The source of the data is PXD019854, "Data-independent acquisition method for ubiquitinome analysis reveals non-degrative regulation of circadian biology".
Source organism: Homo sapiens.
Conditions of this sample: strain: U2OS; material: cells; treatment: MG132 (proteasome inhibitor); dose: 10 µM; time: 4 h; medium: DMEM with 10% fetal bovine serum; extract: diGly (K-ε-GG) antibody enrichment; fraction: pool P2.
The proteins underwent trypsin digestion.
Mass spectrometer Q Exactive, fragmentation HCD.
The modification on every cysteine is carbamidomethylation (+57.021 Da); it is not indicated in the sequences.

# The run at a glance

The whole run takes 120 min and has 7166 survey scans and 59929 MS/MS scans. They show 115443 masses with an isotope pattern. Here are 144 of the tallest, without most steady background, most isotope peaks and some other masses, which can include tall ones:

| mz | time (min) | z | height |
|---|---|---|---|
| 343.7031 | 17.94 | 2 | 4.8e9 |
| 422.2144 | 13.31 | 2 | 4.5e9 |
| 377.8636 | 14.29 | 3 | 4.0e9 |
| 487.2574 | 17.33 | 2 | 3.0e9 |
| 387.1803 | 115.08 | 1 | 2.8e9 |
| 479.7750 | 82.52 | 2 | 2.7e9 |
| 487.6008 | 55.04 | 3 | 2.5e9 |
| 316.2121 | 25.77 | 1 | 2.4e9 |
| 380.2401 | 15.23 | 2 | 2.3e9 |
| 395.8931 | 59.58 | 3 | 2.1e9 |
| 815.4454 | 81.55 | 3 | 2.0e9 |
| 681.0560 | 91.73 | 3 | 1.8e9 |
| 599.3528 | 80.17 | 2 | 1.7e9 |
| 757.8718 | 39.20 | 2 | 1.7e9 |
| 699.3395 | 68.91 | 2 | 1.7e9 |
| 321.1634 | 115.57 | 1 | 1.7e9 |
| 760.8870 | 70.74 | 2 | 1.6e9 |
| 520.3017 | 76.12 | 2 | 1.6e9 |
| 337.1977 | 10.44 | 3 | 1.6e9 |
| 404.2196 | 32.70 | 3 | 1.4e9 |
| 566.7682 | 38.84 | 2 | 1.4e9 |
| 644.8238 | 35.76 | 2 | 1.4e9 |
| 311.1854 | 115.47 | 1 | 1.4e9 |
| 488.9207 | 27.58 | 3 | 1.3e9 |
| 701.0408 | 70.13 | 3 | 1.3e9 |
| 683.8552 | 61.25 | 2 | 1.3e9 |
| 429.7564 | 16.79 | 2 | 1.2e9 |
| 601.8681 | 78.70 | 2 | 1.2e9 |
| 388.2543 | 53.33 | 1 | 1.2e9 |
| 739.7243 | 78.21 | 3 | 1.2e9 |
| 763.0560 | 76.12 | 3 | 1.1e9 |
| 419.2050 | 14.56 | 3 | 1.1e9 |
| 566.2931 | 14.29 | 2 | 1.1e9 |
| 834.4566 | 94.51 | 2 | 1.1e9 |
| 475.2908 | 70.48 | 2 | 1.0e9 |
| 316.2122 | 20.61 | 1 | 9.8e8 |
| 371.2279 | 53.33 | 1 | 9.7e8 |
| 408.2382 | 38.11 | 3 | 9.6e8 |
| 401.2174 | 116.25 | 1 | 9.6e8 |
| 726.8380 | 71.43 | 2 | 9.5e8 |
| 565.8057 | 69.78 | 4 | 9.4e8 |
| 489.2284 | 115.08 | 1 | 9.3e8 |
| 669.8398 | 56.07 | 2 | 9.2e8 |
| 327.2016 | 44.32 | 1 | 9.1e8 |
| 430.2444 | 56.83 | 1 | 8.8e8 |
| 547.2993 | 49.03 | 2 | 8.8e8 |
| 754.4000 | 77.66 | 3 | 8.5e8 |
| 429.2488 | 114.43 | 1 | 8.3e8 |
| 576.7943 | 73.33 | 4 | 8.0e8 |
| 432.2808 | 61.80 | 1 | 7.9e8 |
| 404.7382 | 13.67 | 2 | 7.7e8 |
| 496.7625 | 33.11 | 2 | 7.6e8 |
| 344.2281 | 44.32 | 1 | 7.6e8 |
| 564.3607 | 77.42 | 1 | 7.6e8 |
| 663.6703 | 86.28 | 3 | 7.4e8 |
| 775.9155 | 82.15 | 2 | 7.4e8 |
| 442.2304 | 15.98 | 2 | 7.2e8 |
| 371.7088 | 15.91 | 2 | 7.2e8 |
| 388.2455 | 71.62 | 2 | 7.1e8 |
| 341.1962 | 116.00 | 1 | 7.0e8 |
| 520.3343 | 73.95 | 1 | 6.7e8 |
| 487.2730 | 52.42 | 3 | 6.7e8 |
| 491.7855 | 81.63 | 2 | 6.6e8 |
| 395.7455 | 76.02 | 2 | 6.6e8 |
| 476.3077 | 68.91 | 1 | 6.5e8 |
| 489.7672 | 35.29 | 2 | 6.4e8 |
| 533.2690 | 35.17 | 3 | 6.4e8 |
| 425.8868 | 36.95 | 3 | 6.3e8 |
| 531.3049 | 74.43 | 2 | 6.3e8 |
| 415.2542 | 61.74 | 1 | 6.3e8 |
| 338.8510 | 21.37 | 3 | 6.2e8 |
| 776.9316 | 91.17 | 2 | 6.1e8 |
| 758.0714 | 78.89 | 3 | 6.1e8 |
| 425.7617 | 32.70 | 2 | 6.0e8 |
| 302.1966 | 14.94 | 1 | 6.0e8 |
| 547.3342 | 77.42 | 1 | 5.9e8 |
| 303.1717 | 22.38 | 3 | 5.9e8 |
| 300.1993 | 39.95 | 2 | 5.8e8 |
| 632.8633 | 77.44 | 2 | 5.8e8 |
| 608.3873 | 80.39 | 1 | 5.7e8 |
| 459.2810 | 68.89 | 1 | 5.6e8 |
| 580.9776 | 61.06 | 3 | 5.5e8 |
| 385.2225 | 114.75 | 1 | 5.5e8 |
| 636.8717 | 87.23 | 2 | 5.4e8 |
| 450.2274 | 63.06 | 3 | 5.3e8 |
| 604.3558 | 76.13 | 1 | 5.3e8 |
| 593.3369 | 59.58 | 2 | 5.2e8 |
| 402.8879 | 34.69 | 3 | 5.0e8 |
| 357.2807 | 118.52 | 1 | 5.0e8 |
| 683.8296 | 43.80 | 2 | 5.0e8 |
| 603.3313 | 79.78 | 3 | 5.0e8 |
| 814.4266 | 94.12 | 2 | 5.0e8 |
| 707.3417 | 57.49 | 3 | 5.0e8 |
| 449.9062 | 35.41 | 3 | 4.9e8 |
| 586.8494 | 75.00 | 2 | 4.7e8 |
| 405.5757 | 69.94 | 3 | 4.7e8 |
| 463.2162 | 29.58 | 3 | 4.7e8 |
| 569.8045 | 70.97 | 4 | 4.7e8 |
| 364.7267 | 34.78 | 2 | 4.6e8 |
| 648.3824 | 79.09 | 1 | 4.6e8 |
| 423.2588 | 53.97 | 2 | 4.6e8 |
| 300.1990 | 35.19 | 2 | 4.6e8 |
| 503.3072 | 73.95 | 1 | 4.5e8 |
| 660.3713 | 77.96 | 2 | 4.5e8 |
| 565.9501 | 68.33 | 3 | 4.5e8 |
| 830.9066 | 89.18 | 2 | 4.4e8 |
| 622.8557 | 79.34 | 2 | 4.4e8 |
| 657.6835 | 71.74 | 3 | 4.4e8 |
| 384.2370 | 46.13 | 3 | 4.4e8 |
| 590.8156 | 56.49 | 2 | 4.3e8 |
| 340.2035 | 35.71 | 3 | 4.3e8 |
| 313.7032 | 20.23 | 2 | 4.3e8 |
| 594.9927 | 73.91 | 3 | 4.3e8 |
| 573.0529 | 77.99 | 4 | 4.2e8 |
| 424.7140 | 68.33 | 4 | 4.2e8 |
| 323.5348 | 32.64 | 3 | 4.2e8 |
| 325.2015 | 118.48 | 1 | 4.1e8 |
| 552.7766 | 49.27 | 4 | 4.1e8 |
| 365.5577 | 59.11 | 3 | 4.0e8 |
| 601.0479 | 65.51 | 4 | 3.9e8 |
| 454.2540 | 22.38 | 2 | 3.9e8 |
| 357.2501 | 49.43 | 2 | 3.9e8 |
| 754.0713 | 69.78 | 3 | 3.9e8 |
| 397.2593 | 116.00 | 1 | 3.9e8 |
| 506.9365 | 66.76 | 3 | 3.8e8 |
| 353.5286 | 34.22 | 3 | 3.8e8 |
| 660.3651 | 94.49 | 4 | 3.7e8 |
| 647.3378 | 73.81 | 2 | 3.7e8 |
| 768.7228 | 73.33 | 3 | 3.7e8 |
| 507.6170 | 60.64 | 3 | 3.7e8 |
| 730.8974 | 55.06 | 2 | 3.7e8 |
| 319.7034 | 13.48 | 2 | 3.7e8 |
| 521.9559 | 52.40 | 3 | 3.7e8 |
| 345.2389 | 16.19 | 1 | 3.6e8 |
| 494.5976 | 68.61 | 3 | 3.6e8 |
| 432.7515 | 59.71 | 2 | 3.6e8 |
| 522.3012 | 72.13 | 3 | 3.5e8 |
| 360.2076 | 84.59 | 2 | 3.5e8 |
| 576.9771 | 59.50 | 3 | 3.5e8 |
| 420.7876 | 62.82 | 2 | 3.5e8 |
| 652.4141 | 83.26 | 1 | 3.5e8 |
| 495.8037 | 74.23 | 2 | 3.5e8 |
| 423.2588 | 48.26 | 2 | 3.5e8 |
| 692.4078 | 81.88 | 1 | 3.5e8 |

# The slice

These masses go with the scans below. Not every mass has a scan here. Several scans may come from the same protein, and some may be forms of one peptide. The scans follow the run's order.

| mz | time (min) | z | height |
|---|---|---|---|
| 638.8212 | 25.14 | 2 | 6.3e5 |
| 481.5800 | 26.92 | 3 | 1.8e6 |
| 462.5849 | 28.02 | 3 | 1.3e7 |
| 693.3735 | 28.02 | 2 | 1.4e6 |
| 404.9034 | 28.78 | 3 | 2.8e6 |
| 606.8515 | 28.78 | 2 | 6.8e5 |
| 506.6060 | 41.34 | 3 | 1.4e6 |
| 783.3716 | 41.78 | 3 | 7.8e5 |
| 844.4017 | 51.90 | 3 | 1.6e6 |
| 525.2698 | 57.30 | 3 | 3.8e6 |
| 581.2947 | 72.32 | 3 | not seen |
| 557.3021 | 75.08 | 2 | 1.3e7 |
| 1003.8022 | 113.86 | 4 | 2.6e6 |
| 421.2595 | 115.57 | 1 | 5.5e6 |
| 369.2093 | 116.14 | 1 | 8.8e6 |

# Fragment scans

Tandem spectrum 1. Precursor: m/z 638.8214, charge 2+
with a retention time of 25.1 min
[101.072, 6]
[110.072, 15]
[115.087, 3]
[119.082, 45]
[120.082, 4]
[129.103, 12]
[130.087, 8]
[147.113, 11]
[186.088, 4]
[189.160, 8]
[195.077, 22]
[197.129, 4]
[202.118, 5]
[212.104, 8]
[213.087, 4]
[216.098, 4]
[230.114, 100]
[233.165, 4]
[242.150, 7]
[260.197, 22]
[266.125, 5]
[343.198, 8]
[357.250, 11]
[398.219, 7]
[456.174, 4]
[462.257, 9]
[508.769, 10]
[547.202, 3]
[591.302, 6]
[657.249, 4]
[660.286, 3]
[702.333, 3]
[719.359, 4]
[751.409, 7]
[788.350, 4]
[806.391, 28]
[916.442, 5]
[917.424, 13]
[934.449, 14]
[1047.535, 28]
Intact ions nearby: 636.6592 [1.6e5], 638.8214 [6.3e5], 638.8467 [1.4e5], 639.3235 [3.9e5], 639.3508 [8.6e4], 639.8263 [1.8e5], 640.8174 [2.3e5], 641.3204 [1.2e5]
Candidate sequences:
#1 TQIQSQESDLK (confidence 0.99)
Fragment assignments: y1 = 147.11, y2 = 260.20, y4 = 462.26, y5 = 591.30, y6 = 719.36, y7 = 806.39, y8 = 934.45, y9 = 1047.54, b2 = 230.11, b3 = 343.20, y1-H2O = 129.10, y1-NH3 = 130.09, y6-NH3 = 702.33, y8-H2O = 916.44, y8-NH3 = 917.42, b2-H2O = 212.10, b2-NH3 = 213.09, a2 = 202.12, int(QS) = 216.10, int(QI) = 242.15, imm Q = 101.07

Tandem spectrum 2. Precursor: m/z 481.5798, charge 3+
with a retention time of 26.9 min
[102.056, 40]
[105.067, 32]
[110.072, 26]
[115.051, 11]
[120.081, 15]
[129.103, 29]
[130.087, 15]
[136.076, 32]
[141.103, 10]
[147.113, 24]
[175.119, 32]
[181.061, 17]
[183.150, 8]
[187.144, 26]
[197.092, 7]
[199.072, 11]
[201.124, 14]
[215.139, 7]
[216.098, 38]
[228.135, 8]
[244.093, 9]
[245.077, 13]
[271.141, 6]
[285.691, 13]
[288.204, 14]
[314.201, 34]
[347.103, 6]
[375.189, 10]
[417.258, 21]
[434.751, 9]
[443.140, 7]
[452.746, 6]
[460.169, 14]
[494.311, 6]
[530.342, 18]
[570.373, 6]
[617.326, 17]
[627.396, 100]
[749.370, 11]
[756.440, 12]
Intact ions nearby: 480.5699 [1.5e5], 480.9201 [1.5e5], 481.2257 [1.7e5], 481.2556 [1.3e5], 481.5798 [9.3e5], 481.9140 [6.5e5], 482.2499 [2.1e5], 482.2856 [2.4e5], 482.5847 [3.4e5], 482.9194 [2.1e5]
Candidate sequences:
#1 SQEDLNEPIK(gg)R (confidence 0.99)
Fragment assignments: y1 = 175.12, y2 = 417.26, y3 = 530.34, y4 = 627.40, y4 2+ = 314.20, y5 = 756.44, b2 = 216.10, b4 = 460.17, b2-NH3 = 199.07, b4-NH3 = 443.14, imm E = 102.06

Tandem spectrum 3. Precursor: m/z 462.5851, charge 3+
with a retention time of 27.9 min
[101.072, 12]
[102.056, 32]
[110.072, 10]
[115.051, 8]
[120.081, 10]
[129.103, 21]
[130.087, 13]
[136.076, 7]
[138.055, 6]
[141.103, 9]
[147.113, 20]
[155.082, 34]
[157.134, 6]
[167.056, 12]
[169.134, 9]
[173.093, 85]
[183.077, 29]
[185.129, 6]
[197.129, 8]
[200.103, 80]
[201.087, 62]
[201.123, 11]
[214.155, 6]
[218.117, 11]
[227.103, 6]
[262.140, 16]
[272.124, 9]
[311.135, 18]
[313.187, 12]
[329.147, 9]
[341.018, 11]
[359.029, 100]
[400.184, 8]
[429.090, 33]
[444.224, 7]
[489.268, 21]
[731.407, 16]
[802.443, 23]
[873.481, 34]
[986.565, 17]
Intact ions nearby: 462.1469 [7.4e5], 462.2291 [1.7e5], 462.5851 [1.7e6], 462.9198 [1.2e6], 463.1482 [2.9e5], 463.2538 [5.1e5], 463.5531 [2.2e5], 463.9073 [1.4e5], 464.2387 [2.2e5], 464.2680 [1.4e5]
Candidate sequences:
#1 AEAQIAAK(gg)NLDK (confidence 0.99)
Fragment assignments: y1 = 147.11, y2 = 262.14, y4 = 489.27, y5 = 731.41, y6 = 802.44, y7 = 873.48, y8 = 986.57, b2 = 201.09, b3 = 272.12, b4 = 400.18, y1-H2O = 129.10, y1-NH3 = 130.09, b2-H2O = 183.08, a2 = 173.09, int(IA-CO) = 157.13, int(IA) = 185.13, int(AQ) = 200.10, int(EAQ-H2O) = 311.14, int(AQI) = 313.19, int(EAQ) = 329.15, imm Q = 101.07, imm E = 102.06

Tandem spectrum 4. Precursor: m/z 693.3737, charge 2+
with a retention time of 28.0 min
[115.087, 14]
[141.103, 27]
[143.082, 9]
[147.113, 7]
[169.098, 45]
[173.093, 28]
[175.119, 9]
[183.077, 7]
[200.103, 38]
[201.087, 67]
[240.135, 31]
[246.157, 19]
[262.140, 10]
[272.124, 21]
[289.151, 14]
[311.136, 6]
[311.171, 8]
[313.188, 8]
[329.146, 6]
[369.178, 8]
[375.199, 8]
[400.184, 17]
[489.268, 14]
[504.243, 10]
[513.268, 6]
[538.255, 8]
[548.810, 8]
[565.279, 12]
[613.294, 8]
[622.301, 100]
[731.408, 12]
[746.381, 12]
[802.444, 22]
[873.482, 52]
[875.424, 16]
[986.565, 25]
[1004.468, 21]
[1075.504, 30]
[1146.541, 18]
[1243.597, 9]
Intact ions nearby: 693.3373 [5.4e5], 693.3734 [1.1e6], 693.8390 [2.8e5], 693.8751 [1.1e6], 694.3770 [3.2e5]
Same neutral mass as scan 3, at another charge and at about the same time. Shared peaks include scan 3's b4, y1, y2, y4, y5, y6, y7 and y8.
Candidate sequences:
#1 AEAQIAAK(gg)NLDK (confidence 0.99)
Fragment assignments: y1 = 147.11, y2 = 262.14, y4 = 489.27, y5 = 731.41, y6 = 802.44, y7 = 873.48, y8 = 986.57, b2 = 201.09, b3 = 272.12, b4 = 400.18, b5 = 513.27, y9-H2O 2+ = 548.81, b2-H2O = 183.08, a2 = 173.09, int(EAQ-H2O) = 311.14, int(AQI) = 313.19, int(EAQ) = 329.15

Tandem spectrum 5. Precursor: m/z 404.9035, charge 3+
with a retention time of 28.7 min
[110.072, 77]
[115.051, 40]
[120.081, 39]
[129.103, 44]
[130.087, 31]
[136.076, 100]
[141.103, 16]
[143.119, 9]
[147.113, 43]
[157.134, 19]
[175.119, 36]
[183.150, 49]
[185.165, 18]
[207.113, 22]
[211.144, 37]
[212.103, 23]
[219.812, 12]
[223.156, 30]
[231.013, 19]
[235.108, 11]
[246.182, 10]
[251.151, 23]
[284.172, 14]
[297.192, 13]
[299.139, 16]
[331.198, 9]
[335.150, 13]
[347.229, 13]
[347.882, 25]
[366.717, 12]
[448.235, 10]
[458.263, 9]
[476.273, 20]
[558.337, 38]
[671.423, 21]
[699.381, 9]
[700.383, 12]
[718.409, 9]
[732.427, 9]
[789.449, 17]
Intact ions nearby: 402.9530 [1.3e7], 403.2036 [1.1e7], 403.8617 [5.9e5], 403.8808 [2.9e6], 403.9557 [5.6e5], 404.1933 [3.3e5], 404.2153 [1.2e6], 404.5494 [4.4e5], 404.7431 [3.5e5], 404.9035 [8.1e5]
Candidate sequences:
#1 GGPLVAK(gg)ETVK (confidence 0.99)
Fragment assignments: y1 = 147.11, y2 = 246.18, y3 = 347.23, y4 = 476.27, y5 = 718.41, y6 = 789.45, b2 = 115.05, b3 = 212.10, y1-H2O = 129.10, y1-NH3 = 130.09, y4-H2O = 458.26

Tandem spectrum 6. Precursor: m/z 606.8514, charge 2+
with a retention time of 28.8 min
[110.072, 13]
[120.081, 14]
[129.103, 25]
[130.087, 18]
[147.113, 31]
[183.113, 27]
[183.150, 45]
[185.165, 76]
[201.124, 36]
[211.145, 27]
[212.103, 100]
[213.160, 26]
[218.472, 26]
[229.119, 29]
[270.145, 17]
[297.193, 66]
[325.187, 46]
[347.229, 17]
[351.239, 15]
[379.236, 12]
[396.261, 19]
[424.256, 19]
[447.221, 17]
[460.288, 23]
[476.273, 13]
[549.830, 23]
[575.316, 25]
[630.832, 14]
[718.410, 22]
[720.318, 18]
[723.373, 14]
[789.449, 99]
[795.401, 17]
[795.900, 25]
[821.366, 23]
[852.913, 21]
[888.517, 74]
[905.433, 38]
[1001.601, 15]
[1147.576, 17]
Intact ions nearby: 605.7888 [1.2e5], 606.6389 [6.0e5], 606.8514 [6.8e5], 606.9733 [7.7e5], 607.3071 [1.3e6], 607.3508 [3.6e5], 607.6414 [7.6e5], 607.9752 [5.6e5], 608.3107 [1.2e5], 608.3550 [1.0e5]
The same neutral mass as scan 5, in a different charge state and at about the same time. Recurring here: that scan's b3, y1, y3, y4, y5 and y6.
Candidate sequences:
#1 GGPLVAK(gg)ETVK (confidence 0.99)
Fragment assignments: y1 = 147.11, y3 = 347.23, y4 = 476.27, y5 = 718.41, y6 = 789.45, y7 = 888.52, y8 = 1001.60, y9 2+ = 549.83, b3 = 212.10, b4 = 325.19, b5 = 424.26, y1-H2O = 129.10, y1-NH3 = 130.09, a4 = 297.19, a5 = 396.26

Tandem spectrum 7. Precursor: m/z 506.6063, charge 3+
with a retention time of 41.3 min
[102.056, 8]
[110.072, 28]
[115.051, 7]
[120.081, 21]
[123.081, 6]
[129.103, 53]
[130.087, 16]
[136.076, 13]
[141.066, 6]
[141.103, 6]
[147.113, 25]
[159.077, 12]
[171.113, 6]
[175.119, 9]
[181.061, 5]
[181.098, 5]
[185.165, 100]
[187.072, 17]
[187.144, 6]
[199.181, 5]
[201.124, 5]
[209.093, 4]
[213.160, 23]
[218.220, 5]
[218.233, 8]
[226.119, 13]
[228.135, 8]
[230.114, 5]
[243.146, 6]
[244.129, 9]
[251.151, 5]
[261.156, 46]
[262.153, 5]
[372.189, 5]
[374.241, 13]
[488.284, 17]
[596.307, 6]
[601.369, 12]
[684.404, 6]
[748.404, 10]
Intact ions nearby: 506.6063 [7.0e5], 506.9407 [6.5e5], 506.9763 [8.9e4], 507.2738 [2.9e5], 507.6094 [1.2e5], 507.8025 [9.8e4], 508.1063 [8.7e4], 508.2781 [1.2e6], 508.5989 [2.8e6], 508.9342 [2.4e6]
Candidate sequences:
#1 VLGEEK(gg)M(ox)LNINK (confidence 0.99)
Fragment assignments: y1 = 147.11, y2 = 261.16, y3 = 374.24, y4 = 488.28, y5 = 601.37, y6 = 748.40, b2 = 213.16, y1-H2O = 129.10, y1-NH3 = 130.09, y2-H2O = 243.15, y2-NH3 = 244.13, y6-CH4SO = 684.40, a2 = 185.17, int(GE-CO) = 159.08, int(LG) = 171.11, int(GE) = 187.07, int(LN) = 228.14, int(EK(gg)) = 372.19, imm E = 102.06

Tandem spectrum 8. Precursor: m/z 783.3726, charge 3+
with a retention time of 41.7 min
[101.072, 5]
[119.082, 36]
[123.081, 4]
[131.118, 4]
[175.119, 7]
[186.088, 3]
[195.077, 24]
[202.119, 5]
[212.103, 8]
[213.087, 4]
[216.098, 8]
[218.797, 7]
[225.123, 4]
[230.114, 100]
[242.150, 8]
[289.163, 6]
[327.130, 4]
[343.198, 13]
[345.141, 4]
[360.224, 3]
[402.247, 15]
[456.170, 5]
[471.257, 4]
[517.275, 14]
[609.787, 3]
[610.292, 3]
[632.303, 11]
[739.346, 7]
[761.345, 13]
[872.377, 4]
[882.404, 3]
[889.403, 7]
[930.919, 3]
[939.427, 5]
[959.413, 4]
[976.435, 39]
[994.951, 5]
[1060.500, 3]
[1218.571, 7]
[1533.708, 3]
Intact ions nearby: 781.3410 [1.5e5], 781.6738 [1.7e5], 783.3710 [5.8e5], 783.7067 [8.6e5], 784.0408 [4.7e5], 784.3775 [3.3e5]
Against scan 1, the neutral mass is about 1071.47 Da heavier. Recurring here: scan 1's b2 and b3. Moved by the same mass: scan 1's y1 to 1218.57 (y9 here), y4 to 1533.71 (y12 here).
Candidate sequences:
#1 TQIQSQESDLK(gg)SQEDDLNR (confidence 0.99)
Fragment assignments: y1 = 175.12, y2 = 289.16, y3 = 402.25, y4 = 517.28, y5 = 632.30, y6 = 761.35, y7 = 889.40, y8 = 976.44, y9 = 1218.57, y9 2+ = 609.79, y12 = 1533.71, y15 2+ = 939.43, b2 = 230.11, b3 = 343.20, b4 = 471.26, y7-NH3 = 872.38, y8-NH3 = 959.41, y15-NH3 2+ = 930.92, y16-NH3 2+ = 994.95, b2-H2O = 212.10, b2-NH3 = 213.09, a2 = 202.12, int(QS) = 216.10, int(QI) = 242.15, int(SQE-H2O) = 327.13, int(SQE) = 345.14, imm Q = 101.07, y9 2+ M+1 = 610.29

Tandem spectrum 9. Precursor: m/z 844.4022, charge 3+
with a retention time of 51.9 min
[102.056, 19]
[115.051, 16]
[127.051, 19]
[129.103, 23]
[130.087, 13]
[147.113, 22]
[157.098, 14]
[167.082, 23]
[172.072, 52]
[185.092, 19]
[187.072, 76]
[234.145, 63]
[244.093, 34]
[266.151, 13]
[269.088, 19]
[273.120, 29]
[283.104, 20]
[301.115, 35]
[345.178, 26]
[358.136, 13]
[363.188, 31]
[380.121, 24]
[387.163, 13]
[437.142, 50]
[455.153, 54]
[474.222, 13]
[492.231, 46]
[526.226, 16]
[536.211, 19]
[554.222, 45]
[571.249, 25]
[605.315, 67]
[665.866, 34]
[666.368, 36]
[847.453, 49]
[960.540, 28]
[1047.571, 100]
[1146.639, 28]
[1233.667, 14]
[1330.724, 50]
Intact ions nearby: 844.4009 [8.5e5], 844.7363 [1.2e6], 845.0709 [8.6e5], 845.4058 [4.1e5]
Candidate sequences:
#1 GGGEGNVDETGNNPSVSLK(gg)LEESK (confidence 0.99)
Fragment assignments: y1 = 147.11, y2 = 234.15, y3 = 363.19, y4 = 492.23, y5 = 605.32, y6 = 847.45, y7 = 960.54, y8 = 1047.57, y9 = 1146.64, y10 = 1233.67, y11 = 1330.72, y11 2+ = 665.87, b2 = 115.05, b3 = 172.07, b4 = 301.12, b5 = 358.14, b7 = 571.25, y1-H2O = 129.10, y1-NH3 = 130.09, y3-H2O = 345.18, y4-H2O = 474.22, b4-H2O = 283.10, b6-NH3 = 455.15, b7-NH3 = 554.22, a4 = 273.12, int(PS-CO) = 157.10, int(PS-H2O) = 167.08, int(PS) = 185.09, int(GE) = 187.07, int(GGE) = 244.09, int(TGNN) = 387.16, imm E = 102.06, y11 2+ M+1 = 666.37

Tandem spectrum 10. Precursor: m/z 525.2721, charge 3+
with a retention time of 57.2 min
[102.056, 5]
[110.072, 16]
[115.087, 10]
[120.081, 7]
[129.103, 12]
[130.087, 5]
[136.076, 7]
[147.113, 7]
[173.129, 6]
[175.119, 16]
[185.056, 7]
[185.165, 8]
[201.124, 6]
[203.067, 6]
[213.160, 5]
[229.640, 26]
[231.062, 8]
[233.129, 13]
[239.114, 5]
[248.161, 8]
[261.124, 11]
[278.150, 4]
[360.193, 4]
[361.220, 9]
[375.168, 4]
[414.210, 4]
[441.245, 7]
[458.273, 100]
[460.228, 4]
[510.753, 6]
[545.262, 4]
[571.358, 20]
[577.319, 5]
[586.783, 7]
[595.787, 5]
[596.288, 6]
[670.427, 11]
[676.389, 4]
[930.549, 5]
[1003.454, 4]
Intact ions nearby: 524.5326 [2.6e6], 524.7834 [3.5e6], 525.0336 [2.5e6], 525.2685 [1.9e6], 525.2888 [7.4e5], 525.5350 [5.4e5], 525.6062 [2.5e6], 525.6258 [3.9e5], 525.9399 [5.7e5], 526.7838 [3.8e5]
Candidate sequences:
#1 DDNGK(gg)PYVLPSVR (confidence 0.99)
Fragment assignments: y1 = 175.12, y3 = 361.22, y4 = 458.27, y4 2+ = 229.64, y5 = 571.36, y6 = 670.43, y8 = 930.55, b2 = 231.06, b8 = 1003.45, y4-NH3 = 441.25, a2 = 203.07, int(VL-CO) = 185.17, int(VL) = 213.16, int(PY-CO) = 233.13, int(PY) = 261.12, int(PYV) = 360.19, int(NGK(gg)) = 414.21, imm Y = 136.08

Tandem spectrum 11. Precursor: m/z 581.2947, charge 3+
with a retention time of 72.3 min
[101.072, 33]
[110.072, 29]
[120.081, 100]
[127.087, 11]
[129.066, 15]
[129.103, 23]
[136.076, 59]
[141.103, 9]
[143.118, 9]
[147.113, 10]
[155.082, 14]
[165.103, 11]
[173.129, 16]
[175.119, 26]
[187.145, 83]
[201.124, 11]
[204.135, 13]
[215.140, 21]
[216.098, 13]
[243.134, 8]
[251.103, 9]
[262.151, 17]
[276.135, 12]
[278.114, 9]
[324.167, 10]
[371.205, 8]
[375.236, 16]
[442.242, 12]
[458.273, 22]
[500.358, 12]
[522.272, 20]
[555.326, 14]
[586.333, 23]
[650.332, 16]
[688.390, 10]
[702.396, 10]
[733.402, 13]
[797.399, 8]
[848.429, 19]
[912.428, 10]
Candidate sequences:
#1 AGAK(gg)LFQDFQM(ox)LSR (confidence 0.99)
Fragment assignments: y1 = 175.12, y2 = 262.15, y3 = 375.24, y4 = 522.27, y5 = 650.33, y6 = 797.40, y7 = 912.43, b2 = 129.07, b4 = 442.24, b5 = 555.33, b6 = 702.40, y4-CH4SO = 458.27, y5-CH4SO = 586.33, y6-CH4SO = 733.40, y7-CH4SO = 848.43, a2 = 101.07, int(GAK(gg)) = 371.21, imm F = 120.08

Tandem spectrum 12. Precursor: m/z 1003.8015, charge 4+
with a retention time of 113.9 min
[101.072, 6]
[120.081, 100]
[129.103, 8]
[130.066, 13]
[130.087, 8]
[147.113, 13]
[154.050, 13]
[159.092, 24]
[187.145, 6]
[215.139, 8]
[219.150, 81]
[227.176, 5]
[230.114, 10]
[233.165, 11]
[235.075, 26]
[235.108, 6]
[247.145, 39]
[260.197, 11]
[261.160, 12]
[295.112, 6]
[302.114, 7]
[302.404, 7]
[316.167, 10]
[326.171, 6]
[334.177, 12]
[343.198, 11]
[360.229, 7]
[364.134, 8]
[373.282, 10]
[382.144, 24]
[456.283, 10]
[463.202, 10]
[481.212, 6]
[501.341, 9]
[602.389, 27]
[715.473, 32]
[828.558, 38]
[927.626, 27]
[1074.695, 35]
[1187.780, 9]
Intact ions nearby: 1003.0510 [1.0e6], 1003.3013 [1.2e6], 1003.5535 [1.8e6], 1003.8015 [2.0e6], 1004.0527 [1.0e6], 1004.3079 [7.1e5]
Candidate sequences:
#1 VFSM(ox)FLETLVDFIIIHKDDLQDWLFVLLTQLLK with an M+3 precursor (confidence 0.70)
#2 VFSM(ox)FLETLVDFIIIHKDDLQ(deam)DWLFVLLTQLLK with an M+2 precursor (confidence 0.20)
Fragment assignments (first sequence): y1 = 147.11, y2 = 260.20, y3 = 373.28, y3 2+ = 187.15, y4 = 501.34, y5 = 602.39, y6 = 715.47, y7 = 828.56, y8 = 927.63, y9 = 1074.70, y10 = 1187.78, b2 = 247.15, b3 = 334.18, b4 = 481.21, y1-H2O = 129.10, y1-NH3 = 130.09, b3-H2O = 316.17, b4-H2O = 463.20, a2 = 219.15, int(TL) = 215.14, int(II) = 227.18, int(TQ) = 230.11, int(FL-CO) = 233.17, int(SM(ox)) = 235.08, int(FS) = 235.11, int(FL) = 261.16, int(M(ox)F) = 295.11, int(DW) = 302.11, int(LTQ) = 343.20, int(LFV) = 360.23, int(FSM(ox)-H2O) = 364.13, int(FSM(ox)) = 382.14, int(LLTQ) = 456.28, imm Q = 101.07, imm F = 120.08, imm W = 159.09

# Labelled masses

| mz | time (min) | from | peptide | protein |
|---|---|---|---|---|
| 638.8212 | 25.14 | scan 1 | TQIQSQESDLK | EPS15L1 |
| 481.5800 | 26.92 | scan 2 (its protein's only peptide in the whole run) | SQEDLNEPIK(gg)R | CLASP1 (rests on one peptide) |
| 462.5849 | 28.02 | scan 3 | AEAQIAAK(gg)NLDK | GOT2 |
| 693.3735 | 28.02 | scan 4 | AEAQIAAK(gg)NLDK | GOT2 |
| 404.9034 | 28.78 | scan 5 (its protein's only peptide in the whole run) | GGPLVAK(gg)ETVK | MAPDA (rests on one peptide) |
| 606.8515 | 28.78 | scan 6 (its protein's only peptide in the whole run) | GGPLVAK(gg)ETVK | MAPDA (rests on one peptide) |
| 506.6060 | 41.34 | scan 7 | VLGEEK(gg)M(ox)LNINK | UBTF |
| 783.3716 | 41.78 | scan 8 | TQIQSQESDLK(gg)SQEDDLNR | EPS15L1 |
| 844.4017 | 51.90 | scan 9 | GGGEGNVDETGNNPSVSLK(gg)LEESK | ATRX |
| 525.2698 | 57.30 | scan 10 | DDNGK(gg)PYVLPSVR | GOT2 |
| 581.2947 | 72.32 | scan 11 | AGAK(gg)LFQDFQM(ox)LSR | ATRX |
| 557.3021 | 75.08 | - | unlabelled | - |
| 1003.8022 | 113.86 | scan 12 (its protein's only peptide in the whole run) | VFSM(ox)FLETLVDFIIIHKDDLQDWLFVLLTQLLK with an M+3 precursor (uncertain) | CLASP1 (rests on one peptide) |
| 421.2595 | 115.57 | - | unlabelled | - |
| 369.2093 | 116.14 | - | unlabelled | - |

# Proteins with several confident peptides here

- Scans 1 and 8: 2 peptides of Epidermal growth factor receptor substrate 15-like 1 (EPS15L1, Q9UBC2). These scans cover residues 482-500 of its 864 residues.
- Scans 2 and 12: 2 peptides of CLIP-associating protein 1 (CLASP1, Q7Z460). These scans cover residues 913-945 and 1196-1206 of its 1538 residues.
- Scans 3, 4 and 10: 2 peptides of Aspartate aminotransferase, mitochondrial (GOT2, P00505). These scans cover residues 69-81 and 83-94 of its 430 residues.
- Scans 9 and 11: 2 peptides of Transcriptional regulator ATRX (ATRX, P46100). These scans cover residues 1868-1881 and 1964-1987 of its 2492 residues.